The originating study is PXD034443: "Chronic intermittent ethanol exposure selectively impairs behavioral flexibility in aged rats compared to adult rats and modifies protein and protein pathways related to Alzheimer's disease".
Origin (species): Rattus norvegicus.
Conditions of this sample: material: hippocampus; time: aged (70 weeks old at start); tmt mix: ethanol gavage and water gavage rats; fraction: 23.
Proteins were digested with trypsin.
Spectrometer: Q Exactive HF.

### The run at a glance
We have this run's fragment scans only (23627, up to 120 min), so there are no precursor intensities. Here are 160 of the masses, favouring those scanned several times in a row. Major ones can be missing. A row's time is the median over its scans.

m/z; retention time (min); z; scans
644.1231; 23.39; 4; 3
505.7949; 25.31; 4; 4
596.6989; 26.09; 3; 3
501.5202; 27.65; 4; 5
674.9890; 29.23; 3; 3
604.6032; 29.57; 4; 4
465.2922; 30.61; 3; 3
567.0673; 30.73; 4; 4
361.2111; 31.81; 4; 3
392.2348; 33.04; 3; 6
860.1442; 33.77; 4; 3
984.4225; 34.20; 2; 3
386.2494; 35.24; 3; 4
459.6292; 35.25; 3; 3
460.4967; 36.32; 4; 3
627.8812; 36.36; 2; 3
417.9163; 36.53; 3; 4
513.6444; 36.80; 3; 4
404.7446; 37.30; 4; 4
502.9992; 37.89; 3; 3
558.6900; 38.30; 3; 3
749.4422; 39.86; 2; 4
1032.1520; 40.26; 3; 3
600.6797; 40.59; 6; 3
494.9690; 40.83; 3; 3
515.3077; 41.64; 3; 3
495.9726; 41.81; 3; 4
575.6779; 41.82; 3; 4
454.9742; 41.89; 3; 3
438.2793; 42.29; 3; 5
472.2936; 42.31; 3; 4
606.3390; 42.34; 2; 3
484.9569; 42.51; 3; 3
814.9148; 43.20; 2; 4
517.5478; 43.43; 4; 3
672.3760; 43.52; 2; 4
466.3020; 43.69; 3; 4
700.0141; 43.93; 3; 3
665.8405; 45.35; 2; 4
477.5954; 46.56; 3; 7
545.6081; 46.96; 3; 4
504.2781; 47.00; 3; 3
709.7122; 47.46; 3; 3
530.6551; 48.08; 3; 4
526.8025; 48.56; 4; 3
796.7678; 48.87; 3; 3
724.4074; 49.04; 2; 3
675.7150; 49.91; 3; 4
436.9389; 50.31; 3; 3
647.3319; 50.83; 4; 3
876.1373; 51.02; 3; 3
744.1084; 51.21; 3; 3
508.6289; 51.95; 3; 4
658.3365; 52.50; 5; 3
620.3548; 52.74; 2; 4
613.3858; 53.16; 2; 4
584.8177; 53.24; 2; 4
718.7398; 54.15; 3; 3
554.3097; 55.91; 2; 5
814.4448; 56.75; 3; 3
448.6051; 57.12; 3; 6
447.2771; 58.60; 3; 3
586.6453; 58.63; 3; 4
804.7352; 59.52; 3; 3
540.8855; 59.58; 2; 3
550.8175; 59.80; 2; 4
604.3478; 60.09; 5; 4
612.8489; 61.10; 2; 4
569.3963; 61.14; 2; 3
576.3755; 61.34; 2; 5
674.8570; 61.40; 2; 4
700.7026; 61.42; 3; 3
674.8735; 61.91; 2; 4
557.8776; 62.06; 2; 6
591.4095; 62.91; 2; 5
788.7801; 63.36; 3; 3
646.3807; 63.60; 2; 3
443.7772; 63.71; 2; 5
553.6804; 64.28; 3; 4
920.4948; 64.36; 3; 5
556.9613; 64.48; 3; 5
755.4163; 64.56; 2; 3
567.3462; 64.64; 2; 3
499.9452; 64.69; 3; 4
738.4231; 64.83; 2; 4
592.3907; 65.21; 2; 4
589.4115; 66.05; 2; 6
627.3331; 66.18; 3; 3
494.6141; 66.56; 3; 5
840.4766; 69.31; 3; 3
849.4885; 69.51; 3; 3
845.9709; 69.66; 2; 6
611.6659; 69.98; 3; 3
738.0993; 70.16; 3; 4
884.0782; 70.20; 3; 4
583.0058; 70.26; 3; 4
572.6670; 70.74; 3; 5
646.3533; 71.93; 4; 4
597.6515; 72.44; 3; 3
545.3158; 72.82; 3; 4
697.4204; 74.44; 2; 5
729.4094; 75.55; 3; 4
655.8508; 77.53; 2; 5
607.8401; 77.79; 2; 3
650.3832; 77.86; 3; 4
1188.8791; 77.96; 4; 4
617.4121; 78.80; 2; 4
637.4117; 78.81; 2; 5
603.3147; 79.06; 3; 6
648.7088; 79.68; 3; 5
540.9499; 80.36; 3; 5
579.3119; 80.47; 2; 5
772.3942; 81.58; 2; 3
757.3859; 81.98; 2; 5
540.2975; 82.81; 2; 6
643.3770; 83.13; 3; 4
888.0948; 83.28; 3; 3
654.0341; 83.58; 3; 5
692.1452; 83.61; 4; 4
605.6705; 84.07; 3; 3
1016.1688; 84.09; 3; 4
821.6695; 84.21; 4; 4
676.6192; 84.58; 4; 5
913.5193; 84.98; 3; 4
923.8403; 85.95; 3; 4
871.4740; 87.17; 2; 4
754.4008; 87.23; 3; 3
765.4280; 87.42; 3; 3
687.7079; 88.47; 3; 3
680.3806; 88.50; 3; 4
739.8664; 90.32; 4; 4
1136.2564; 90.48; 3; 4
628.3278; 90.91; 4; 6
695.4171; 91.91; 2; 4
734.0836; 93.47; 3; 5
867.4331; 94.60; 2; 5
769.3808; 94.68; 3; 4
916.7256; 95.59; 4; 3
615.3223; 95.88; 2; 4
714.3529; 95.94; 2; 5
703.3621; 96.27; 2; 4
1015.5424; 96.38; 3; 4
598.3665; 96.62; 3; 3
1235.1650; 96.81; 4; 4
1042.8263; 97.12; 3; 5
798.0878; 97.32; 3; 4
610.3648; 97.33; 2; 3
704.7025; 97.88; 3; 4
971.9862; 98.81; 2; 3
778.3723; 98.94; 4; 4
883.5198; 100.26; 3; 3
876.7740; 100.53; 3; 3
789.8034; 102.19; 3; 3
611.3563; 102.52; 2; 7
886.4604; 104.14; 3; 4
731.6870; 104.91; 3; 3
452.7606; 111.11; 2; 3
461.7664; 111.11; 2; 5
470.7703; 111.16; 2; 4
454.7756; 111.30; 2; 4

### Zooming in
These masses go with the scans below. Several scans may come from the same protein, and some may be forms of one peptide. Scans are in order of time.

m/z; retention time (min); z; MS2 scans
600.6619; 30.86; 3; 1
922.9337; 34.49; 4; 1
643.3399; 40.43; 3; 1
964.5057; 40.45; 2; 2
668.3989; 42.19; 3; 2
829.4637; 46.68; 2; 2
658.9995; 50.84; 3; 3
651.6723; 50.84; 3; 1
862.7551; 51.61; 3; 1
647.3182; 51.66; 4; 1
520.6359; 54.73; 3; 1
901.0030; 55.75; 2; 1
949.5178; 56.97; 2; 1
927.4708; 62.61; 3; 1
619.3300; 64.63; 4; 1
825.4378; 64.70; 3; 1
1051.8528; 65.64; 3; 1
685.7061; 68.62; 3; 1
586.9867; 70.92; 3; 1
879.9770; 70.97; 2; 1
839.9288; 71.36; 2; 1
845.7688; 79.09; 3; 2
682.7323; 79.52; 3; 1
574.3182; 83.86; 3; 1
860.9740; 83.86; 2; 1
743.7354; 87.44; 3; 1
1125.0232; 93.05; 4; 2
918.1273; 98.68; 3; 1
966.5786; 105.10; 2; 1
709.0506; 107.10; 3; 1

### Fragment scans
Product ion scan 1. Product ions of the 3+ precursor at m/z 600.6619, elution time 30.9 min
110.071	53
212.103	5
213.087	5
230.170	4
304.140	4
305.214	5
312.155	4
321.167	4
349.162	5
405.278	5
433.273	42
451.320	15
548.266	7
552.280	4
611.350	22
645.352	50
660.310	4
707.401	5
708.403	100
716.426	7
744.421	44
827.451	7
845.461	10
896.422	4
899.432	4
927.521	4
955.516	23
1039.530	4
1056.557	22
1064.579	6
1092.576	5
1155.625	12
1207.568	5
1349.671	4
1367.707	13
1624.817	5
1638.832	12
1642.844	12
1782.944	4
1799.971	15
Best hit: [TMTpro]-QPDVPNHPC[Carbamidomethyl]K[TMTpro]
Assignment confidence: 0.99
From: Prolow-density lipoprotein receptor-related protein 1 (Lrp1, G3V928)
Interpreted peaks: 110.071 -> imm. H, 212.103 -> PN internal, 213.087 -> PD internal, 305.214 -> cleaved tag, 312.155 -> PDV internal, 349.162 -> PNH internal, 405.278 -> a1, 433.273 -> b1, 451.320 -> y1, 611.350 -> y2, 645.352 -> b3, 660.310 -> PDVPNH internal, 708.403 -> y3, 716.426 -> a4, 744.421 -> b4, 827.451 -> y4-H2O, 845.461 -> y4, 927.521 -> a6, 955.516 -> b6, 1039.530 -> y6-NH3, 1056.557 -> y6, 1064.579 -> a7, 1092.576 -> b7, 1155.625 -> y7, 1367.707 -> y9, 1799.971 -> precursor

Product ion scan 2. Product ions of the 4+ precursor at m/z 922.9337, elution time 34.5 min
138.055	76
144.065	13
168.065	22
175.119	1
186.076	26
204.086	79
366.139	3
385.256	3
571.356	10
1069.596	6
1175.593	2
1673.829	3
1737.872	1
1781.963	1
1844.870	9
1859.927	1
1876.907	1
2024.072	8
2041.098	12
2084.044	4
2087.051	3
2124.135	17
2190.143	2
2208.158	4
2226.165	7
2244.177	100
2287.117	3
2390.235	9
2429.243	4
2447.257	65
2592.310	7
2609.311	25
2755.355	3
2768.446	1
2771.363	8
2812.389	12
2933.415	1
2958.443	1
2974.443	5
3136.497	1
Best hit: [TMTpro]-GC[Carbamidomethyl]K[TMTpro]DN[Glycan:HexNAc5Hex3Fuc1]ATDSVPLR
Assignment confidence: 0.90
From: Prolow-density lipoprotein receptor-related protein 1 (Lrp1, G3V928)
Interpreted peaks: 138.055 -> oxonium HexNAc fragment, 144.065 -> oxonium HexNAc fragment, 168.065 -> oxonium HexNAc-2H2O, 175.119 -> y1, 186.076 -> oxonium HexNAc-H2O, 204.086 -> oxonium HexNAc, 366.139 -> oxonium HexHexNAc, 385.256 -> y3, 571.356 -> y5, 1069.596 -> b4, 1844.870 -> precursor 2+, 2041.098 -> Y0, 2244.177 -> Y1, 2390.235 -> Y1+Fuc, 2447.257 -> Y2, 2609.311 -> Y3, 2771.363 -> Y4, 2933.415 -> Y5

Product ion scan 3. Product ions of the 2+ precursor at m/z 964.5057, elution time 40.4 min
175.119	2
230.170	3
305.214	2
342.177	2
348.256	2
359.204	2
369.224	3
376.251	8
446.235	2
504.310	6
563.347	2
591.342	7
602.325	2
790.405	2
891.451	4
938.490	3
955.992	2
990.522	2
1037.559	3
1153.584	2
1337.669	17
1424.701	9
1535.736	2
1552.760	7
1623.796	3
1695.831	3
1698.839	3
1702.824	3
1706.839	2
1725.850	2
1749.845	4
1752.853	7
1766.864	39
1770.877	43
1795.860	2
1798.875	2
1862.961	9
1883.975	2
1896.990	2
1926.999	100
Best hit: [TMTpro]-AQSPSYVTSTGVSPSR
Assignment confidence: 0.99
From: Plakophilin 4 (Pkp4, F1M2K6)
Interpreted peaks: 175.119 -> y1, 305.214 -> cleaved tag, 342.177 -> y3-NH3, 348.256 -> a1, 359.204 -> y3, 376.251 -> b1, 446.235 -> y4, 504.310 -> b2, 563.347 -> a3, 591.342 -> b3, 602.325 -> y6, 790.405 -> y8, 891.451 -> y9, 938.490 -> b6, 955.992 -> precursor-NH3 2+, 990.522 -> y10, 1037.559 -> b7, 1153.584 -> y11, 1337.669 -> y13, 1424.701 -> y14, 1535.736 -> y15-NH3, 1552.760 -> y15

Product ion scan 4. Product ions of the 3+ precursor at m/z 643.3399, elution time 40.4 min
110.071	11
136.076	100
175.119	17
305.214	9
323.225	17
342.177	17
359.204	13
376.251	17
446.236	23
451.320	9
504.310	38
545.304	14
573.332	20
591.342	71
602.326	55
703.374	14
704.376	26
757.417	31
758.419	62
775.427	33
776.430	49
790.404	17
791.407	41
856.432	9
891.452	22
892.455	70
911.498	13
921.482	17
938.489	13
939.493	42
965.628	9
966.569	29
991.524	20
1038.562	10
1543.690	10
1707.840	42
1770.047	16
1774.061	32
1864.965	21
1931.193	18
The same neutral mass as scan 3, in a different charge state and at about the same time. Recurring here: that scan's b3, b6, y1, y3, y4, y6, y8 and y9.
Best hit: [TMTpro]-AQSPSYVTSTGVSPSR
Assignment confidence: 0.99
From: Plakophilin 4 (Pkp4, F1M2K6)
Interpreted peaks: 136.076 -> imm. Y, 175.119 -> y1, 305.214 -> cleaved tag, 342.177 -> y3-NH3, 359.204 -> y3, 376.251 -> b1, 446.236 -> y4, 504.310 -> b2, 545.304 -> y5, 573.332 -> b3-H2O, 591.342 -> b3, 602.326 -> y6, 703.374 -> y7, 757.417 -> b5-H2O, 775.427 -> b5, 790.404 -> y8, 891.452 -> y9, 938.489 -> b6

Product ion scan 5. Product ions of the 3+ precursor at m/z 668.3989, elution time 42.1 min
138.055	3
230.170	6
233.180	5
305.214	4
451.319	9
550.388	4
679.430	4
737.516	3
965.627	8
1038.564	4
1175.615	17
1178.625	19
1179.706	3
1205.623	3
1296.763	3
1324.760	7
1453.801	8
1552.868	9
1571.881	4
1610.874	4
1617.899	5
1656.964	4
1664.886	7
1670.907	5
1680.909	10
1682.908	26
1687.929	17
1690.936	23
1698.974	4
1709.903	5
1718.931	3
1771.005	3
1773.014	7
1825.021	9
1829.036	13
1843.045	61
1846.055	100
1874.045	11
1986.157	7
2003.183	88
Best hit: [TMTpro]-K[TMTpro]IDTEEEVK[TMTpro]
Assignment confidence: 0.90
From: Rab GTPase-binding effector protein 1 (Rabep1, O35550)
Interpreted peaks: 305.214 -> cleaved tag, 451.319 -> y1, 550.388 -> y2, 679.430 -> y3, 737.516 -> b1, 965.627 -> b3, 1038.564 -> y6, 1296.763 -> a6, 1324.760 -> b6, 1453.801 -> b7, 1552.868 -> b8, 2003.183 -> precursor

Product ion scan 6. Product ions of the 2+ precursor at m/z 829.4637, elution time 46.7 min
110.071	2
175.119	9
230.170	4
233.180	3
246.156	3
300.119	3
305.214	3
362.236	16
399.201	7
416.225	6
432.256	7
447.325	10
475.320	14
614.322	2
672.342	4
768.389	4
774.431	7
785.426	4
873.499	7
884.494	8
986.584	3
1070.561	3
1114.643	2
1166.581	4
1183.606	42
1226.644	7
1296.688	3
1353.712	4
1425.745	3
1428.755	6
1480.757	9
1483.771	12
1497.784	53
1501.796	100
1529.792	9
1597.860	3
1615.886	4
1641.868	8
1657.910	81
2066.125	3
Best hit: [TMTpro]-GIP[Oxidation]GEVLGAQP[Oxidation]GAR
Assignment confidence: 0.75
From: Collagen type IV alpha 2 chain (Col4a2, F1M6Q3), if the peptide is right
Interpreted peaks: 175.119 -> y1, 246.156 -> y2, 300.119 -> P[Oxidation]GE internal, 305.214 -> cleaved tag, 362.236 -> b1, 399.201 -> y4-NH3, 416.225 -> y4, 447.325 -> a2, 475.320 -> b2, 672.342 -> y7, 774.431 -> b5, 785.426 -> y8, 873.499 -> b6, 884.494 -> y9, 986.584 -> b7, 1070.561 -> y11, 1114.643 -> b9, 1166.581 -> y12-NH3, 1183.606 -> y12, 1296.688 -> y13, 1657.910 -> precursor

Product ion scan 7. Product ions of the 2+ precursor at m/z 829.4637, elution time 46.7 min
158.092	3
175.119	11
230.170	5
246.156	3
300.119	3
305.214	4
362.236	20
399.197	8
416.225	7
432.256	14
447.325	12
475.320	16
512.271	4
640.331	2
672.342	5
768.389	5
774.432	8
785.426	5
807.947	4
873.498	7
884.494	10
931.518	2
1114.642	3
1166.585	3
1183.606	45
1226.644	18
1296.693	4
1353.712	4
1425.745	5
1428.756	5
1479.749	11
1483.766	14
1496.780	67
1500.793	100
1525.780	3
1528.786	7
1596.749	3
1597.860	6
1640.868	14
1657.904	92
Best hit: [TMTpro]-GIP[Oxidation]GEVLGAQP[Oxidation]GAR
Assignment confidence: 0.70
From: Collagen type IV alpha 2 chain (Col4a2, F1M6Q3), if the peptide is right
Interpreted peaks: 158.092 -> y1-NH3, 175.119 -> y1, 246.156 -> y2, 300.119 -> P[Oxidation]GE internal, 305.214 -> cleaved tag, 362.236 -> b1, 399.197 -> y4-NH3, 416.225 -> y4, 447.325 -> a2, 475.320 -> b2, 512.271 -> P[Oxidation]GEVL internal, 640.331 -> y13-NH3 2+, 672.342 -> y7, 774.432 -> b5, 785.426 -> y8, 873.498 -> b6, 884.494 -> y9, 1114.642 -> b9, 1166.585 -> y12-NH3, 1183.606 -> y12, 1296.693 -> y13

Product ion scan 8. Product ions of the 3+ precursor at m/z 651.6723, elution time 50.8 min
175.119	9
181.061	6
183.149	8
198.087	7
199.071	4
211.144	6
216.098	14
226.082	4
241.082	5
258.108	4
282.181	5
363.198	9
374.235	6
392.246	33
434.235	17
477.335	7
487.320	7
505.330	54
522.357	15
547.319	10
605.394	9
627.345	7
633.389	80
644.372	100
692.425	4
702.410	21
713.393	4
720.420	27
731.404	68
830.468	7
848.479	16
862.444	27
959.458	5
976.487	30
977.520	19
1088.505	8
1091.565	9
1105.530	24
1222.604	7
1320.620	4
Best hit: [TMTpro]-SLQSQENMSPLASTR
Assignment confidence: 0.99
From: Endonuclease domain containing 1 (Endod1, D3ZIP8)
Interpreted peaks: 175.119 -> y1, 183.149 -> PL-CO internal, 198.087 -> QS-H2O internal, 211.144 -> PL internal, 216.098 -> QS internal, 258.108 -> QE internal, 282.181 -> PLA internal, 363.198 -> y3, 392.246 -> b1, 434.235 -> y4, 477.335 -> a2, 487.320 -> b2-H2O, 505.330 -> b2, 547.319 -> y5, 605.394 -> a3, 627.345 -> y6-NH3, 633.389 -> b3, 644.372 -> y6, 692.425 -> a4, 702.410 -> b4-H2O, 713.393 -> y7-H2O, 720.420 -> b4, 731.404 -> y7, 830.468 -> b5-H2O, 848.479 -> b5, 862.444 -> y8, 959.458 -> y9-NH3, 976.487 -> y9, 977.520 -> b6, 1088.505 -> y10-NH3, 1091.565 -> b7, 1105.530 -> y10, 1222.604 -> b8, 1320.620 -> y12

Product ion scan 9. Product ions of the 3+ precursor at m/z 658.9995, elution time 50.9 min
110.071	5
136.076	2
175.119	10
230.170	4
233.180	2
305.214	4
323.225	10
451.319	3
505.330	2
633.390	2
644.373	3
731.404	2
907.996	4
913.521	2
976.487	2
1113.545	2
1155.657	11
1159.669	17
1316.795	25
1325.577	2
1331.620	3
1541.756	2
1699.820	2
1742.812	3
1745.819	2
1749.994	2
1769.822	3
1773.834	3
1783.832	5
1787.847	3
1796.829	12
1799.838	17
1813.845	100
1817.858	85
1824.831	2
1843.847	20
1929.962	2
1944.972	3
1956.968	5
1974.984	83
Best hit: [TMTpro]-SLQSQENMSPLASTR + a sodium ion in place of a proton (+21.982 Da) (site open)
Assignment confidence: 0.40
From: Endonuclease domain containing 1 (Endod1, D3ZIP8), if the peptide is right
Interpreted peaks: 175.119 -> y1, 305.214 -> cleaved tag, 505.330 -> b2, 633.390 -> b3, 644.373 -> y6, 731.404 -> y7, 976.487 -> y9, 1113.545 -> b7, 1325.577 -> y12-NH3, 1331.620 -> b9, 1541.756 -> b11, 1699.820 -> b13, 1783.832 -> b14-NH3, 1974.984 -> precursor

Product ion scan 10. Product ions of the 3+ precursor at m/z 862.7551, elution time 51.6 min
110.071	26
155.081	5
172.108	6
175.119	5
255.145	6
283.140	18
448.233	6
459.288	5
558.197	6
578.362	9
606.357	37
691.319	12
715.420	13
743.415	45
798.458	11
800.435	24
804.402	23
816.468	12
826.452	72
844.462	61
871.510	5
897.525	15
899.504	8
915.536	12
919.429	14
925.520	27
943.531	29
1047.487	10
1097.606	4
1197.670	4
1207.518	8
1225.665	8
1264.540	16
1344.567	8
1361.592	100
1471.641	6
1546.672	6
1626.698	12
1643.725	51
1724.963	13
Best hit: [TMTpro]-PGFHTVPGQPGC[Carbamidomethyl]QDINEC[Carbamidomethyl]LR
Assignment confidence: 0.99
From: Prolow-density lipoprotein receptor-related protein 1 (Lrp1, G3V928)
Interpreted peaks: 110.071 -> imm. H, 155.081 -> PG internal, 175.119 -> y1, 283.140 -> PGQ internal, 448.233 -> y3, 459.288 -> b2, 558.197 -> PGC[Carbamidomethyl]QD internal, 578.362 -> a3, 606.357 -> b3, 691.319 -> y5, 715.420 -> a4, 743.415 -> b4, 804.402 -> y6, 816.468 -> a5, 826.452 -> b5-H2O, 844.462 -> b5, 915.536 -> a6, 919.429 -> y7, 925.520 -> b6-H2O, 943.531 -> b6, 1047.487 -> y8, 1097.606 -> b8, 1197.670 -> a9, 1207.518 -> y9, 1225.665 -> b9, 1264.540 -> y10, 1344.567 -> y11-NH3, 1361.592 -> y11, 1471.641 -> y12-H2O, 1546.672 -> y13, 1626.698 -> y14-NH3, 1643.725 -> y14

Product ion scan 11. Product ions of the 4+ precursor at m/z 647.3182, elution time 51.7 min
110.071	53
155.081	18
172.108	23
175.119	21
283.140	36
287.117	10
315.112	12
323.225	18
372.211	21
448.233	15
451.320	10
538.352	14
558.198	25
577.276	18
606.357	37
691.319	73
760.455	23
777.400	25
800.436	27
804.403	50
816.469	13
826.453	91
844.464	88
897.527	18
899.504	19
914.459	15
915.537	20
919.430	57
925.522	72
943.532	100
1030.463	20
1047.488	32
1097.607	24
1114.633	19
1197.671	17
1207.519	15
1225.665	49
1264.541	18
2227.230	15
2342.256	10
The same neutral mass as scan 10, at another charge and at about the same time. Shared peaks include scan 10's y1, y3, y5, y6, y7, y8, y9 and y10.
Best hit: [TMTpro]-PGFHTVPGQPGC[Carbamidomethyl]QDINEC[Carbamidomethyl]LR
Assignment confidence: 0.99
From: Prolow-density lipoprotein receptor-related protein 1 (Lrp1, G3V928)
Interpreted peaks: 110.071 -> imm. H, 155.081 -> PG internal, 175.119 -> y1, 283.140 -> PGQ internal, 315.112 -> PGC[Carbamidomethyl] internal, 372.211 -> b4 2+, 448.233 -> y3, 558.198 -> PGC[Carbamidomethyl]QD internal, 577.276 -> y4, 606.357 -> b3, 691.319 -> y5, 804.403 -> y6, 816.469 -> a5, 826.453 -> b5-H2O, 844.464 -> b5, 915.537 -> a6, 919.430 -> y7, 925.522 -> b6-H2O, 943.532 -> b6, 1030.463 -> y8-NH3, 1047.488 -> y8, 1097.607 -> b8, 1197.671 -> a9, 1207.519 -> y9, 1225.665 -> b9, 1264.541 -> y10

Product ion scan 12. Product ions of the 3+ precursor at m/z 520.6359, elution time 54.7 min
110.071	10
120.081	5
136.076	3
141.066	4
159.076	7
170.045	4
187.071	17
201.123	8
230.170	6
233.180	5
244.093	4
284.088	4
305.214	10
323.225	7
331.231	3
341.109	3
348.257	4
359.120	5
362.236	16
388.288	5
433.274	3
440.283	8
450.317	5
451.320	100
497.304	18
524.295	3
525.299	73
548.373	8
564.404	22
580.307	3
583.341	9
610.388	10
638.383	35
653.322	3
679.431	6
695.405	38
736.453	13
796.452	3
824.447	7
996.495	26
Best hit: [TMTpro]-GYIGEGDIK[TMTpro]
Assignment confidence: 0.99
From: Acyl-coenzyme A thioesterase 8 (Acot8, Q8VHK0)
Interpreted peaks: 136.076 -> imm. Y, 159.076 -> GE-CO internal, 187.071 -> GE internal, 244.093 -> GEG internal, 305.214 -> cleaved tag, 359.120 -> GEGD internal, 362.236 -> b1, 451.320 -> y1, 497.304 -> a2, 525.299 -> b2, 564.404 -> y2, 610.388 -> a3, 638.383 -> b3, 679.431 -> y3, 695.405 -> b4, 736.453 -> y4, 796.452 -> a5, 824.447 -> b5, 996.495 -> b7

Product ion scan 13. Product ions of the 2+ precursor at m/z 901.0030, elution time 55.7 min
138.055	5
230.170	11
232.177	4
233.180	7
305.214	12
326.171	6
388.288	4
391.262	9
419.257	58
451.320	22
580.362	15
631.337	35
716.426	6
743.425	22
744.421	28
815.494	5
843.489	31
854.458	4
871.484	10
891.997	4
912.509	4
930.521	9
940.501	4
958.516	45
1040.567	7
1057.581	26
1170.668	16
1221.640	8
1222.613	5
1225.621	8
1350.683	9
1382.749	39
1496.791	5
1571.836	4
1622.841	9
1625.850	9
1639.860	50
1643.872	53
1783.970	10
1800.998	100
Best hit: [TMTpro]-NPDLVSQYEK[TMTpro]
Assignment confidence: 0.99
From: Archaemetzincin-2 (Amz2, Q400C7)
Interpreted peaks: 305.214 -> cleaved tag, 326.171 -> PDL internal, 391.262 -> a1, 419.257 -> b1, 451.320 -> y1, 580.362 -> y2, 631.337 -> b3, 716.426 -> a4, 743.425 -> y3, 744.421 -> b4, 815.494 -> a5, 843.489 -> b5, 854.458 -> y4-NH3, 871.484 -> y4, 891.997 -> precursor-H2O 2+, 912.509 -> b6-H2O, 930.521 -> b6, 940.501 -> y5-H2O, 958.516 -> y5, 1040.567 -> b7-H2O, 1057.581 -> y6, 1170.668 -> y7, 1221.640 -> b8, 1350.683 -> b9, 1382.749 -> y9, 1800.998 -> precursor

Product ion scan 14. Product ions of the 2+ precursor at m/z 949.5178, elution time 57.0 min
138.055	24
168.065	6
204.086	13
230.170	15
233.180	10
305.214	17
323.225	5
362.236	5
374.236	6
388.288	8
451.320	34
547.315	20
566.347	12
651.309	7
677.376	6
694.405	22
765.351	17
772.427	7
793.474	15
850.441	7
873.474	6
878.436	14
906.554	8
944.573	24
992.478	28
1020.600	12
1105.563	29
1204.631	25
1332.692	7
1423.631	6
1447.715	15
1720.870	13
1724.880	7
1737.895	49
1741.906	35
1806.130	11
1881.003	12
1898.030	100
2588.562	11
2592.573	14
Best hit: [TMTpro]-GC[Carbamidomethyl]ENLNLVQDK[TMTpro]
Assignment confidence: 0.99
From: Nuclear FMR1 interacting protein 2 (Nufip2, D3ZC82)
Interpreted peaks: 305.214 -> cleaved tag, 362.236 -> b1, 451.320 -> y1, 566.347 -> y2, 651.309 -> b3, 677.376 -> y3-NH3, 694.405 -> y3, 765.351 -> b4, 793.474 -> y4, 850.441 -> a5, 878.436 -> b5, 906.554 -> y5, 992.478 -> b6, 1020.600 -> y6, 1105.563 -> b7, 1204.631 -> b8, 1332.692 -> b9, 1447.715 -> b10, 1898.030 -> precursor

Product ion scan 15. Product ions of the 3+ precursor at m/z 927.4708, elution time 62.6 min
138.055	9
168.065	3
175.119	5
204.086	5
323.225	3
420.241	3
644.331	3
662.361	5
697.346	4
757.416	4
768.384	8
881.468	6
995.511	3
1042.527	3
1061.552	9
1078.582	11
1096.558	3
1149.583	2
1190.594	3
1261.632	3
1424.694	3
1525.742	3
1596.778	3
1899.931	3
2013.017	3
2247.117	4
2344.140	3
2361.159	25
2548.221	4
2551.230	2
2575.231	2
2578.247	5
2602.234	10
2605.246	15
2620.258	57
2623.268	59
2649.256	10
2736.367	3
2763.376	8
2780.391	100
Best hit: [TMTpro]-N[Deamidated]NYALNTAATYAEPYRPVQYR
Assignment confidence: 0.98
From: Plakophilin 4 (Pkp4, F1M2K6)
Interpreted peaks: 175.119 -> y1, 420.241 -> b1, 662.361 -> y5, 697.346 -> b3, 768.384 -> b4, 881.468 -> b5, 995.511 -> b6, 1042.527 -> y18 2+, 1061.552 -> y8-NH3, 1078.582 -> y8, 1096.558 -> b7, 1149.583 -> b8-H2O, 1190.594 -> y9-NH3, 1261.632 -> y10-NH3, 1424.694 -> y11-NH3, 1525.742 -> y12-NH3, 1596.778 -> y13-NH3, 1899.931 -> y16, 2013.017 -> y17, 2247.117 -> y19, 2344.140 -> y20-NH3, 2361.159 -> y20, 2780.391 -> precursor

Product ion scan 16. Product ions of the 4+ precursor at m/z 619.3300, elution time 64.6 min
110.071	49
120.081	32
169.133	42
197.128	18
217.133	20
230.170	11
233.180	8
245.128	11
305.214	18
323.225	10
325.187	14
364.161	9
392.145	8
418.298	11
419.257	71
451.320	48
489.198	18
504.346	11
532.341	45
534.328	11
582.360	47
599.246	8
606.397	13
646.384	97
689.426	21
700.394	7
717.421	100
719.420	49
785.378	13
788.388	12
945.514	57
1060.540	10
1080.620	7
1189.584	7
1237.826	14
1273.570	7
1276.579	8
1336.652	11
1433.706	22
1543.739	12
Best hit: [TMTpro]-NLNAPVQPFEDPEHMK[TMTpro]
Assignment confidence: 0.99
From: Prolow-density lipoprotein receptor-related protein 1 (Lrp1, G3V928)
Interpreted peaks: 110.071 -> imm. H, 120.081 -> imm. F, 169.133 -> PV-CO internal, 197.128 -> PV internal, 217.133 -> PF-CO internal, 245.128 -> PF internal, 305.214 -> cleaved tag, 325.187 -> PVQ internal, 364.161 -> PEH internal, 392.145 -> FED internal, 419.257 -> b1, 451.320 -> y1, 489.198 -> PFED internal, 504.346 -> a2, 532.341 -> b2, 582.360 -> y2, 646.384 -> b3, 689.426 -> a4, 700.394 -> b4-NH3, 717.421 -> b4, 719.420 -> y3, 945.514 -> y5, 1060.540 -> y6, 1189.584 -> y7, 1336.652 -> y8, 1433.706 -> y9, 1543.739 -> y10-H2O

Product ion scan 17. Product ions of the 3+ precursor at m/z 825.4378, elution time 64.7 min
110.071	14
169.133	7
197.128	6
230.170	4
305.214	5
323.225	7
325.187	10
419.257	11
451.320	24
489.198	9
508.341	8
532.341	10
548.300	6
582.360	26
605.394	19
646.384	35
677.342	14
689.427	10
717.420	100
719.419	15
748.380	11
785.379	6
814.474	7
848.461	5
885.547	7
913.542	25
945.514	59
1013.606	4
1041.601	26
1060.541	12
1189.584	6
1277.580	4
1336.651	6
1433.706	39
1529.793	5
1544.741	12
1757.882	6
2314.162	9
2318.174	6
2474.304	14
Same neutral mass as scan 16, in a different charge state and at about the same time. Recurring here: that scan's y1, y2, y3, y5, y6, y7, y8 and y9.
Best hit: [TMTpro]-NLNAPVQPFEDPEHMK[TMTpro]
Assignment confidence: 0.99
From: Prolow-density lipoprotein receptor-related protein 1 (Lrp1, G3V928)
Interpreted peaks: 110.071 -> imm. H, 169.133 -> PV-CO internal, 197.128 -> PV internal, 305.214 -> cleaved tag, 325.187 -> PVQ internal, 419.257 -> b1, 451.320 -> y1, 489.198 -> PFED internal, 532.341 -> b2, 582.360 -> y2, 646.384 -> b3, 689.427 -> a4, 717.420 -> b4, 719.419 -> y3, 814.474 -> b5, 848.461 -> y4, 885.547 -> a6, 913.542 -> b6, 945.514 -> y5, 1013.606 -> a7, 1041.601 -> b7, 1060.541 -> y6, 1189.584 -> y7, 1336.651 -> y8, 1433.706 -> y9, 1529.793 -> b11, 1544.741 -> y10-NH3, 1757.882 -> y12, 2474.304 -> precursor

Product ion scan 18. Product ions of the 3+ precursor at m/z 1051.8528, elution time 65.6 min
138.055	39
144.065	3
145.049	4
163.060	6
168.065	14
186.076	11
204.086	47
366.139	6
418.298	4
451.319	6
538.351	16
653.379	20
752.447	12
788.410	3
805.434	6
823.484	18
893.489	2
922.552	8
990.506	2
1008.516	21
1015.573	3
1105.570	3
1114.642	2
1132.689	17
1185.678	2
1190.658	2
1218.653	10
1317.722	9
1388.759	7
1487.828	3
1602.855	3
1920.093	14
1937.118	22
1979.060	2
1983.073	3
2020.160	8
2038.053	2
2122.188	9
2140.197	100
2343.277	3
Best hit: [TMTpro]-LN[Glycan:HexNAc2Hex5]GTDPIVAVDSK[TMTpro]
Assignment confidence: 0.90
From: Prolow-density lipoprotein receptor-related protein 1 (Lrp1, G3V928)
Interpreted peaks: 138.055 -> oxonium HexNAc fragment, 144.065 -> oxonium HexNAc fragment, 168.065 -> oxonium HexNAc-2H2O, 186.076 -> oxonium HexNAc-H2O, 204.086 -> oxonium HexNAc, 366.139 -> oxonium HexHexNAc, 418.298 -> b1, 451.319 -> y1, 538.351 -> y2, 653.379 -> y3, 752.447 -> y4, 788.410 -> b5-NH3, 805.434 -> b5, 823.484 -> y5, 922.552 -> y6, 1015.573 -> b7, 1114.642 -> b8, 1132.689 -> y8, 1185.678 -> b9, 1388.759 -> y11-NH3, 1937.118 -> Y0, 2140.197 -> Y1, 2343.277 -> Y2

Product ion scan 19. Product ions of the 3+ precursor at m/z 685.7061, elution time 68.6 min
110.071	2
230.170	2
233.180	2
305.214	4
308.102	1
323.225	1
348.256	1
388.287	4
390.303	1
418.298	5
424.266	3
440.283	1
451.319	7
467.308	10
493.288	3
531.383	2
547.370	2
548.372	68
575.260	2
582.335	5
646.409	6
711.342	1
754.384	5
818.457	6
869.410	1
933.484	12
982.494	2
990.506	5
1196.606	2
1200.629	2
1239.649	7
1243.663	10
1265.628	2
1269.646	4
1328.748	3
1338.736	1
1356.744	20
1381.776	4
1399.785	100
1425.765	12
Best hit: [TMTpro]-LLDGDDGPLRC[Trioxidation]PK[TMTpro]
Assignment confidence: 0.90
From: Copine-6 (Cpne6, A6KH05)
Interpreted peaks: 305.214 -> cleaved tag, 308.102 -> RC[Trioxidation] internal, 390.303 -> a1, 418.298 -> b1, 424.266 -> GPLR internal, 451.319 -> y1, 531.383 -> b2, 548.372 -> y2, 646.409 -> b3, 818.457 -> b5, 933.484 -> b6, 990.506 -> b7, 1328.748 -> a10, 1338.736 -> b10-H2O, 1356.744 -> b10

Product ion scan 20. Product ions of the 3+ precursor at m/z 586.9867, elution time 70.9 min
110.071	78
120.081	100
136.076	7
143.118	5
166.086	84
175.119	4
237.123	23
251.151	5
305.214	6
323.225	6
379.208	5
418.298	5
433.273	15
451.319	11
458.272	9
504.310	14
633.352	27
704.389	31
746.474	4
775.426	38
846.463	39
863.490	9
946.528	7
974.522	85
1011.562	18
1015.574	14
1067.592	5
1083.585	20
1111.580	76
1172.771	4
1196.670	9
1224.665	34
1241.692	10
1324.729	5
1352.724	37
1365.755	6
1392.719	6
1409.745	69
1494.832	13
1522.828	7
Best hit: [TMTpro]-QAEAAAQHLQGLAF
Assignment confidence: 0.99
From: Protein tweety homolog 1 (Ttyh1, P0C5X8)
Interpreted peaks: 110.071 -> imm. H, 120.081 -> imm. F, 166.086 -> y1, 237.123 -> y2, 251.151 -> HL internal, 305.214 -> cleaved tag, 379.208 -> QHL internal, 433.273 -> b1, 504.310 -> b2, 633.352 -> b3, 704.389 -> b4, 775.426 -> b5, 846.463 -> b6, 946.528 -> a7, 974.522 -> b7, 1083.585 -> a8, 1111.580 -> b8, 1196.670 -> a9, 1224.665 -> b9, 1324.729 -> a10, 1352.724 -> b10, 1392.719 -> b11-NH3, 1409.745 -> b11, 1494.832 -> a12, 1522.828 -> b12

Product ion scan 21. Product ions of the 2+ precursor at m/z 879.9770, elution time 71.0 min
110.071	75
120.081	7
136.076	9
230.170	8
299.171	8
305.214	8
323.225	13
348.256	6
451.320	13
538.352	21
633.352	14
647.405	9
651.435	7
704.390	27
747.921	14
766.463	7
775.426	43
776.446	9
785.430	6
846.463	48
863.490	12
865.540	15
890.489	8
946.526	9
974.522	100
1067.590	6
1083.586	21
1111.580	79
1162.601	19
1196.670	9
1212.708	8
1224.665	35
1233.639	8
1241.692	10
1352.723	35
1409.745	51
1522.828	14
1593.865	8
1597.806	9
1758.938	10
Same neutral mass as scan 20, at another charge and at about the same time. Recurring here: scan 20's b5, b6, b7, b8, b9, b10, b11 and b12.
Best hit: [TMTpro]-QAEAAAQHLQGLAF
Assignment confidence: 0.99
From: Protein tweety homolog 1 (Ttyh1, P0C5X8)
Interpreted peaks: 110.071 -> imm. H, 120.081 -> imm. F, 299.171 -> LQG internal, 305.214 -> cleaved tag, 633.352 -> b3, 704.390 -> b4, 775.426 -> b5, 785.430 -> y7, 846.463 -> b6, 946.526 -> a7, 974.522 -> b7, 1083.586 -> a8, 1111.580 -> b8, 1196.670 -> a9, 1224.665 -> b9, 1352.723 -> b10, 1409.745 -> b11, 1522.828 -> b12, 1593.865 -> b13, 1758.938 -> precursor

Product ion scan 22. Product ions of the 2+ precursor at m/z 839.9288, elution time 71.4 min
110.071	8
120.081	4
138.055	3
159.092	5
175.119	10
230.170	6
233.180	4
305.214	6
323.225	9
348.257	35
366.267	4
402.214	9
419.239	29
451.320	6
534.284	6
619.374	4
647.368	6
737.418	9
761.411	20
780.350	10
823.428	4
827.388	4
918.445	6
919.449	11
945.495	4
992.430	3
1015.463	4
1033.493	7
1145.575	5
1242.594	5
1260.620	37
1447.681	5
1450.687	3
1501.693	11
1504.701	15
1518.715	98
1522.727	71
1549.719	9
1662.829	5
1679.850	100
Best hit: [TMTpro]-N[Deamidated]NLNPSWEPFR
Assignment confidence: 0.60
Next best: [TMTpro]-NN[Deamidated]LNPSWEPFR, 0.35
From: Copine-6 (Cpne6, A6KH05)
Interpreted peaks (first sequence): 120.081 -> imm. F, 159.092 -> imm. W, 175.119 -> y1, 305.214 -> cleaved tag, 402.214 -> y3-NH3, 419.239 -> y3, 534.284 -> b2, 619.374 -> a3, 647.368 -> b3, 761.411 -> b4, 918.445 -> y7, 945.495 -> b6, 1015.463 -> y8-NH3, 1145.575 -> y9, 1260.620 -> b8

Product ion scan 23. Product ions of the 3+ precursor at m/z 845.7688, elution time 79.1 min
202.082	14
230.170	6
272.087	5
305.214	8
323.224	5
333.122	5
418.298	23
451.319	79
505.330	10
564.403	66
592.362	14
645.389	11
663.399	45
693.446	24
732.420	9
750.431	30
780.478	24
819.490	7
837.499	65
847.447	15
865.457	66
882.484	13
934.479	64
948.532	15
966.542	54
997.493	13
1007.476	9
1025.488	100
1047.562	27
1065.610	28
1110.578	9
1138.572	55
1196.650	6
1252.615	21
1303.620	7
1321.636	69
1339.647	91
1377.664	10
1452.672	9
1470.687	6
Best hit: [TMTpro]-ISSASDC[Carbamidomethyl]INSMVEGSELK[TMTpro]
Assignment confidence: 0.99
From: Phosphoinositide phospholipase C (Plcl2, F1M324)
Interpreted peaks: 202.082 -> NS internal, 305.214 -> cleaved tag, 333.122 -> NSM internal, 418.298 -> b1, 451.319 -> y1, 505.330 -> b2, 564.403 -> y2, 592.362 -> b3, 645.389 -> b4-H2O, 663.399 -> b4, 693.446 -> y3, 732.420 -> b5-H2O, 750.431 -> b5, 780.478 -> y4, 819.490 -> y5-H2O, 837.499 -> y5, 847.447 -> b6-H2O, 865.457 -> b6, 948.532 -> y6-H2O, 966.542 -> y6, 997.493 -> a7, 1007.476 -> b7-H2O, 1025.488 -> b7, 1065.610 -> y7, 1110.578 -> a8, 1138.572 -> b8, 1196.650 -> y8, 1252.615 -> b9, 1321.636 -> b10-H2O, 1339.647 -> b10, 1452.672 -> b11-H2O, 1470.687 -> b11

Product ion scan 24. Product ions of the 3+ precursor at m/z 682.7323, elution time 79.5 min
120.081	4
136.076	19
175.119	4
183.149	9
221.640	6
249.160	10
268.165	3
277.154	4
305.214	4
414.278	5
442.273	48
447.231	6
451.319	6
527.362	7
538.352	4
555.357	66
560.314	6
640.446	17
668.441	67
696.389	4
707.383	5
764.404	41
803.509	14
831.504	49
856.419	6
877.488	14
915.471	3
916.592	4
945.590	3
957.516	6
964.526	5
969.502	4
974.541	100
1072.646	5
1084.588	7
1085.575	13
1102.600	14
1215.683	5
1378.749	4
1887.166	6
Best hit: [TMTpro]-HIIYIQPIGFLGNTR
Assignment confidence: 0.99
From: Archaemetzincin-2 (Amz2, Q400C7)
Interpreted peaks: 120.081 -> imm. F, 136.076 -> imm. Y, 175.119 -> y1, 221.640 -> b1 2+, 249.160 -> IY-CO internal, 268.165 -> PIG internal, 277.154 -> IY internal, 305.214 -> cleaved tag, 414.278 -> a1, 442.273 -> b1, 447.231 -> y4, 527.362 -> a2, 555.357 -> b2, 560.314 -> y5, 640.446 -> a3, 668.441 -> b3, 707.383 -> y6, 764.404 -> y7, 803.509 -> a4, 831.504 -> b4, 877.488 -> y8, 957.516 -> y9-NH3, 974.541 -> y9, 1072.646 -> b6, 1084.588 -> y10-H2O, 1085.575 -> y10-NH3, 1102.600 -> y10, 1215.683 -> y11, 1378.749 -> y12

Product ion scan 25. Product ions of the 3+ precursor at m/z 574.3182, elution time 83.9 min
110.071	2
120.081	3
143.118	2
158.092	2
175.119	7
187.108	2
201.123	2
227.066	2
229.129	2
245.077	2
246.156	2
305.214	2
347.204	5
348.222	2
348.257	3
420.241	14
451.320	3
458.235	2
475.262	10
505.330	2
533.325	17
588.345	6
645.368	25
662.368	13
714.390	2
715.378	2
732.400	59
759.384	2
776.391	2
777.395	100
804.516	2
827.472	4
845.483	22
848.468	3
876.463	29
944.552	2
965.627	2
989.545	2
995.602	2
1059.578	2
Best hit: [TMTpro]-DIEDVLSGIQTAR
Assignment confidence: 0.99
From: Calcium uptake protein 2, mitochondrial (Micu2, F1LMJ8)
Interpreted peaks: 158.092 -> y1-NH3, 175.119 -> y1, 201.123 -> LS internal, 227.066 -> ED-H2O internal, 229.129 -> y2-NH3, 245.077 -> ED internal, 246.156 -> y2, 305.214 -> cleaved tag, 347.204 -> y3, 420.241 -> b1, 458.235 -> y4-NH3, 475.262 -> y4, 505.330 -> a2, 533.325 -> b2, 588.345 -> y5, 645.368 -> y6, 662.368 -> b3, 714.390 -> y7-H2O, 715.378 -> y7-NH3, 732.400 -> y7, 759.384 -> b4-H2O, 777.395 -> b4, 827.472 -> y8-H2O, 845.483 -> y8, 848.468 -> a5, 876.463 -> b5, 944.552 -> y9, 989.545 -> b6, 1059.578 -> y10

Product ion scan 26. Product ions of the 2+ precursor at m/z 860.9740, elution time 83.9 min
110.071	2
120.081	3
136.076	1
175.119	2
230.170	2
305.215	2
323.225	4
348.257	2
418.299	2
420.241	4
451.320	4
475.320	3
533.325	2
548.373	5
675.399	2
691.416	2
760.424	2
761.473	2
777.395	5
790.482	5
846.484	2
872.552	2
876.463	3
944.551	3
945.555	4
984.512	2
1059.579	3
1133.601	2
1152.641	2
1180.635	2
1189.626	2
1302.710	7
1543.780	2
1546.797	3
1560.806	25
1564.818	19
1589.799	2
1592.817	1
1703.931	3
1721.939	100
Same neutral mass as scan 25, at another charge and at about the same time. Shared peaks include scan 25's b1, b2, b4, b5, y1, y9 and y10.
Best hit: [TMTpro]-DIEDVLSGIQTAR
Assignment confidence: 0.90
From: Calcium uptake protein 2, mitochondrial (Micu2, F1LMJ8)
Interpreted peaks: 175.119 -> y1, 305.215 -> cleaved tag, 420.241 -> b1, 533.325 -> b2, 777.395 -> b4, 876.463 -> b5, 944.551 -> y9, 1059.579 -> y10, 1133.601 -> b8

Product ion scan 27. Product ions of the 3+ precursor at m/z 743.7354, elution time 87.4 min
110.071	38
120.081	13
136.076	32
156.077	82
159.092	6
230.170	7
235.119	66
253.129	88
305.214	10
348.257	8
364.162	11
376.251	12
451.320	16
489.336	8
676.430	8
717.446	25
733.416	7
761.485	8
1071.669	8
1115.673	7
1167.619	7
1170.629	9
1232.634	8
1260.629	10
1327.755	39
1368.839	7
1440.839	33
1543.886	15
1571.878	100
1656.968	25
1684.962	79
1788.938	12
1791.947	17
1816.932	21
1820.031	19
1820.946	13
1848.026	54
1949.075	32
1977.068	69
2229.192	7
Best hit: [TMTpro]-AILDIERPDLMIYEPH
Assignment confidence: 0.99
From: Dematin actin binding protein (Dmtn, A0A8I6AT61)
Interpreted peaks: 110.071 -> imm. H, 136.076 -> imm. Y, 156.077 -> y1, 235.119 -> y2-H2O, 253.129 -> y2, 305.214 -> cleaved tag, 348.257 -> a1, 364.162 -> y3-H2O, 376.251 -> b1, 489.336 -> b2, 717.446 -> b4, 1115.673 -> b7, 1327.755 -> b9, 1440.839 -> b10, 1543.886 -> a11, 1571.878 -> b11, 1656.968 -> a12, 1684.962 -> b12, 1820.031 -> a13, 1848.026 -> b13, 1949.075 -> a14, 1977.068 -> b14, 2229.192 -> precursor

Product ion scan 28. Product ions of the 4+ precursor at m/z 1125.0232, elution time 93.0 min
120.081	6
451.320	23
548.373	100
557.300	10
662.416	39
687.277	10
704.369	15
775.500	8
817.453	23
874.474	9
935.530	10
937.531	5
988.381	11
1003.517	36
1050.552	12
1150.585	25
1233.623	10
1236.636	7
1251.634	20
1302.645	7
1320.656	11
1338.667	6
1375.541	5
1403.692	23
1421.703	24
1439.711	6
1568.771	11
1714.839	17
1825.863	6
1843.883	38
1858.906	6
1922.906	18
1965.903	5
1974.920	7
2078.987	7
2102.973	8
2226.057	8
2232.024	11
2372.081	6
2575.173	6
Best hit: [TMTpro]-HDFIGEFTSTFQEMQEGTANPGQEM[Oxidation]QWDC[Carbamidomethyl]INPK[TMTpro]
Assignment confidence: 0.98
From: Copine-6 (Cpne6, A6KH05)
Interpreted peaks: 120.081 -> imm. F, 451.320 -> y1, 548.373 -> y2, 557.300 -> b2, 662.416 -> y3, 687.277 -> PGQEM[Oxidation]Q internal, 704.369 -> b3, 775.500 -> y4, 817.453 -> b4, 874.474 -> b5, 935.530 -> y5, 1003.517 -> b6, 1050.552 -> y6, 1150.585 -> b7, 1233.623 -> b8-H2O, 1236.636 -> y7, 1251.634 -> b8, 1320.656 -> b9-H2O, 1338.667 -> b9, 1421.703 -> b10-H2O, 1439.711 -> b10, 1568.771 -> b11-H2O, 1714.839 -> b12, 1825.863 -> y12, 1843.883 -> b13, 1858.906 -> y13-CH4SO, 1922.906 -> y13, 1974.920 -> b14, 2102.973 -> b15, 2232.024 -> b16, 2372.081 -> b18-H2O, 2575.173 -> b20

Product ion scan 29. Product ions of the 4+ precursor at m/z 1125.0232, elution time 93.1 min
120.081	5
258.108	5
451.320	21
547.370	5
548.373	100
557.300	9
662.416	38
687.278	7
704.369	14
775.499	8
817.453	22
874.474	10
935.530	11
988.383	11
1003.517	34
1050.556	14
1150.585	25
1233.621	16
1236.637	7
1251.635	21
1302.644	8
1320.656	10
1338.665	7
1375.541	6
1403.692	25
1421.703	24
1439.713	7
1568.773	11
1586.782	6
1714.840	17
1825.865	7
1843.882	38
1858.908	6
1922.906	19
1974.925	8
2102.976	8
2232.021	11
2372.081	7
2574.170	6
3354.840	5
Same precursor as scan 28 and at about the same time. Recurring here: scan 28's y2, y3, y4, y5, y6, y7, y12 and y13.
Best hit: [TMTpro]-HDFIGEFTSTFQEMQEGTANPGQEM[Oxidation]QWDC[Carbamidomethyl]INPK[TMTpro]
Assignment confidence: 0.98
From: Copine-6 (Cpne6, A6KH05)
Interpreted peaks: 120.081 -> imm. F, 258.108 -> QE internal, 451.320 -> y1, 548.373 -> y2, 557.300 -> b2, 662.416 -> y3, 687.278 -> PGQEM[Oxidation]Q internal, 704.369 -> b3, 775.499 -> y4, 817.453 -> b4, 874.474 -> b5, 935.530 -> y5, 1003.517 -> b6, 1050.556 -> y6, 1150.585 -> b7, 1233.621 -> b8-H2O, 1236.637 -> y7, 1251.635 -> b8, 1320.656 -> b9-H2O, 1338.665 -> b9, 1421.703 -> b10-H2O, 1439.713 -> b10, 1568.773 -> b11-H2O, 1586.782 -> b11, 1714.840 -> b12, 1825.865 -> y12, 1843.882 -> b13, 1858.908 -> y13-CH4SO, 1922.906 -> y13, 1974.925 -> b14, 2102.976 -> b15, 2232.021 -> b16, 2372.081 -> b18-H2O

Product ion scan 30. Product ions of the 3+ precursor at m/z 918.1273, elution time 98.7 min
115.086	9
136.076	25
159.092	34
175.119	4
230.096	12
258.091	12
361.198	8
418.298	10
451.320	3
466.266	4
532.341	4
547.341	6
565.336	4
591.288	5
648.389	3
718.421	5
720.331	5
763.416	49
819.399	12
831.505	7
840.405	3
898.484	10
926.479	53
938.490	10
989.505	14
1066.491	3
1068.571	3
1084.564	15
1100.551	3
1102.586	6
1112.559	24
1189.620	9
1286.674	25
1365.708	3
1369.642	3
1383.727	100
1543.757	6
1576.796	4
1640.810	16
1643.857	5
Best hit: [TMTpro]-IETDYWPC[Carbamidomethyl]PPSLAVVETEWR
Assignment confidence: 0.99
From: Dematin actin binding protein (Dmtn, A0A8I6AT61)
Interpreted peaks: 136.076 -> imm. Y, 159.092 -> imm. W, 175.119 -> y1, 230.096 -> PC[Carbamidomethyl]-CO internal, 258.091 -> PC[Carbamidomethyl] internal, 361.198 -> y2, 418.298 -> b1, 466.266 -> PPSLA internal, 547.341 -> b2, 565.336 -> PPSLAV internal, 591.288 -> y4, 648.389 -> b3, 720.331 -> y5, 763.416 -> b4, 819.399 -> y6, 898.484 -> a5, 926.479 -> b5, 989.505 -> y8, 1084.564 -> a6, 1102.586 -> y9, 1112.559 -> b6, 1189.620 -> y10, 1286.674 -> y11, 1365.708 -> y12-H2O, 1369.642 -> b8, 1383.727 -> y12, 1543.757 -> y13, 1640.810 -> y14

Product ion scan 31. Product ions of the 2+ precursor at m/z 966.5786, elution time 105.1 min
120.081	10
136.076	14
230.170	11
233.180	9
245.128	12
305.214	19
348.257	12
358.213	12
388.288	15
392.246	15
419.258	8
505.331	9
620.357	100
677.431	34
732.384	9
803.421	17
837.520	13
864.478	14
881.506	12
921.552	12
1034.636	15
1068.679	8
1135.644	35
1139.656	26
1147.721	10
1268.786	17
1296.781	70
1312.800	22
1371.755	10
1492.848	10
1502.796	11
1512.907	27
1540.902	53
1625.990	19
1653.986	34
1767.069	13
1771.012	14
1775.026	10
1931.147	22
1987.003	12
Best hit: [TMTpro]-SLDPFK[TMTpro]PFIIF
Assignment confidence: 0.99
From: Prolow-density lipoprotein receptor-related protein 1 (Lrp1, G3V928)
Interpreted peaks: 120.081 -> imm. F, 245.128 -> PF internal, 305.214 -> cleaved tag, 358.213 -> PFI internal, 392.246 -> b1, 505.331 -> b2, 620.357 -> b3, 677.431 -> PFK[TMTpro] internal, 864.478 -> b5, 921.552 -> PFK[TMTpro]PF internal, 1034.636 -> PFK[TMTpro]PFI internal, 1068.679 -> y6, 1268.786 -> a6, 1296.781 -> b6, 1312.800 -> y8, 1512.907 -> a8, 1540.902 -> b8, 1625.990 -> a9, 1653.986 -> b9, 1767.069 -> b10

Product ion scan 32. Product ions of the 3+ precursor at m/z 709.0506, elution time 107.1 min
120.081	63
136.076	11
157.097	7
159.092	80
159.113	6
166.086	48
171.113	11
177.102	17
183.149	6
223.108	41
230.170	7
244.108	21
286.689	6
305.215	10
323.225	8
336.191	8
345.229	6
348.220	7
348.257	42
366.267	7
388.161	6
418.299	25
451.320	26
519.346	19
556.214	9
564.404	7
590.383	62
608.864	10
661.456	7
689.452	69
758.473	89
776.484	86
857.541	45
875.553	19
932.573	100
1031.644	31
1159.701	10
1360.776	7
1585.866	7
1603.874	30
Best hit: [TMTpro]-LTAVSVGVQGSGWGWLGF
Assignment confidence: 0.99
From: Superoxide dismutase [Mn], mitochondrial (Sod2, P07895)
Interpreted peaks: 120.081 -> imm. F, 157.097 -> VG internal, 159.092 -> imm. W, 166.086 -> y1, 171.113 -> AV internal, 223.108 -> y2, 244.108 -> GW internal, 305.215 -> cleaved tag, 336.191 -> y3, 388.161 -> GSGW internal, 418.299 -> b1, 519.346 -> b2, 590.383 -> b3, 661.456 -> a4, 689.452 -> b4, 758.473 -> b5-H2O, 776.484 -> b5, 857.541 -> b6-H2O, 875.553 -> b6, 932.573 -> b7, 1031.644 -> b8, 1159.701 -> b9, 1360.776 -> b12, 1585.866 -> b14-H2O, 1603.874 -> b14

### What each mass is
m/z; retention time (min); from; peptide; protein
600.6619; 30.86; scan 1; [TMTpro]-QPDVPNHPC[Carbamidomethyl]K[TMTpro]; Lrp1
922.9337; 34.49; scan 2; [TMTpro]-GC[Carbamidomethyl]K[TMTpro]DN[Glycan:HexNAc5Hex3Fuc1]ATDSVPLR; Lrp1
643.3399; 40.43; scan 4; [TMTpro]-AQSPSYVTSTGVSPSR; Pkp4
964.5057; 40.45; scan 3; [TMTpro]-AQSPSYVTSTGVSPSR; Pkp4
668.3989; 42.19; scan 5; [TMTpro]-K[TMTpro]IDTEEEVK[TMTpro]; Rabep1
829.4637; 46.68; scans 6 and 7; [TMTpro]-GIP[Oxidation]GEVLGAQP[Oxidation]GAR (uncertain); Col4a2, if the peptide is right
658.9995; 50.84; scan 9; [TMTpro]-SLQSQENMSPLASTR + a sodium ion in place of a proton (+21.982 Da) (site open) (only a guess); Endod1, if the peptide is right
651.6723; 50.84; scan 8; [TMTpro]-SLQSQENMSPLASTR; Endod1
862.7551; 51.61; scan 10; [TMTpro]-PGFHTVPGQPGC[Carbamidomethyl]QDINEC[Carbamidomethyl]LR; Lrp1
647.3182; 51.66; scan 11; [TMTpro]-PGFHTVPGQPGC[Carbamidomethyl]QDINEC[Carbamidomethyl]LR; Lrp1
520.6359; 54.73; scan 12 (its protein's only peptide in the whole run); [TMTpro]-GYIGEGDIK[TMTpro]; Acot8 (rests on one peptide)
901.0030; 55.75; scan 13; [TMTpro]-NPDLVSQYEK[TMTpro]; Amz2
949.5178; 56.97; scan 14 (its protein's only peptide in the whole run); [TMTpro]-GC[Carbamidomethyl]ENLNLVQDK[TMTpro]; Nufip2 (rests on one peptide)
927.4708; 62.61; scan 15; [TMTpro]-N[Deamidated]NYALNTAATYAEPYRPVQYR; Pkp4
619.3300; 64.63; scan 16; [TMTpro]-NLNAPVQPFEDPEHMK[TMTpro]; Lrp1
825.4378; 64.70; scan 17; [TMTpro]-NLNAPVQPFEDPEHMK[TMTpro]; Lrp1
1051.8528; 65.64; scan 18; [TMTpro]-LN[Glycan:HexNAc2Hex5]GTDPIVAVDSK[TMTpro]; Lrp1
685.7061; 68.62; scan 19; [TMTpro]-LLDGDDGPLRC[Trioxidation]PK[TMTpro]; Cpne6
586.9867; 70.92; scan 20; [TMTpro]-QAEAAAQHLQGLAF; Ttyh1
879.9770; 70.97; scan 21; [TMTpro]-QAEAAAQHLQGLAF; Ttyh1
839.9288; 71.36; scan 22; [TMTpro]-N[Deamidated]NLNPSWEPFR (site uncertain); Cpne6
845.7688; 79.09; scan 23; [TMTpro]-ISSASDC[Carbamidomethyl]INSMVEGSELK[TMTpro]; Plcl2
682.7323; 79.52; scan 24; [TMTpro]-HIIYIQPIGFLGNTR; Amz2
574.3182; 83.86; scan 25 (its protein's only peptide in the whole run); [TMTpro]-DIEDVLSGIQTAR; Micu2 (rests on one peptide)
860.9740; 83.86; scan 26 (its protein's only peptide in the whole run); [TMTpro]-DIEDVLSGIQTAR; Micu2 (rests on one peptide)
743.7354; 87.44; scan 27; [TMTpro]-AILDIERPDLMIYEPH; Dmtn
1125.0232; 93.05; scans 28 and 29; [TMTpro]-HDFIGEFTSTFQEMQEGTANPGQEM[Oxidation]QWDC[Carbamidomethyl]INPK[TMTpro]; Cpne6
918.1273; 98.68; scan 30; [TMTpro]-IETDYWPC[Carbamidomethyl]PPSLAVVETEWR; Dmtn
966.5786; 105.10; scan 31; [TMTpro]-SLDPFK[TMTpro]PFIIF; Lrp1
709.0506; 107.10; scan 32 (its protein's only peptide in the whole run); [TMTpro]-LTAVSVGVQGSGWGWLGF; Sod2 (rests on one peptide)

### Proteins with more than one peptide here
- Scans 1, 2, 10, 11, 16, 17, 18 and 31: 6 peptides of Prolow-density lipoprotein receptor-related protein 1 (Lrp1, G3V928). These scans cover residues 1264-1274, 2124-2136, 2220-2235, 3287-3296, 3812-3831 and 4075-4087 of its 4545 residues.
- Scans 3, 4 and 15: 2 peptides of Plakophilin 4 (Pkp4, F1M2K6). These scans cover residues 174-189 and 423-443 of its 1146 residues.
- Scans 13 and 24: 2 peptides of Archaemetzincin-2 (Amz2, Q400C7). These scans cover residues 19-28 and 87-101 of its 359 residues.
- Scans 19, 22, 28 and 29: 3 peptides of Copine-6 (Cpne6, A6KH05). These scans cover residues 198-208, 236-268 and 481-493 of its 557 residues.
- Scans 27 and 30: 2 peptides of Dematin actin binding protein (Dmtn, A0A8I6AT61). These scans cover residues 52-67 and 187-206 of its 405 residues.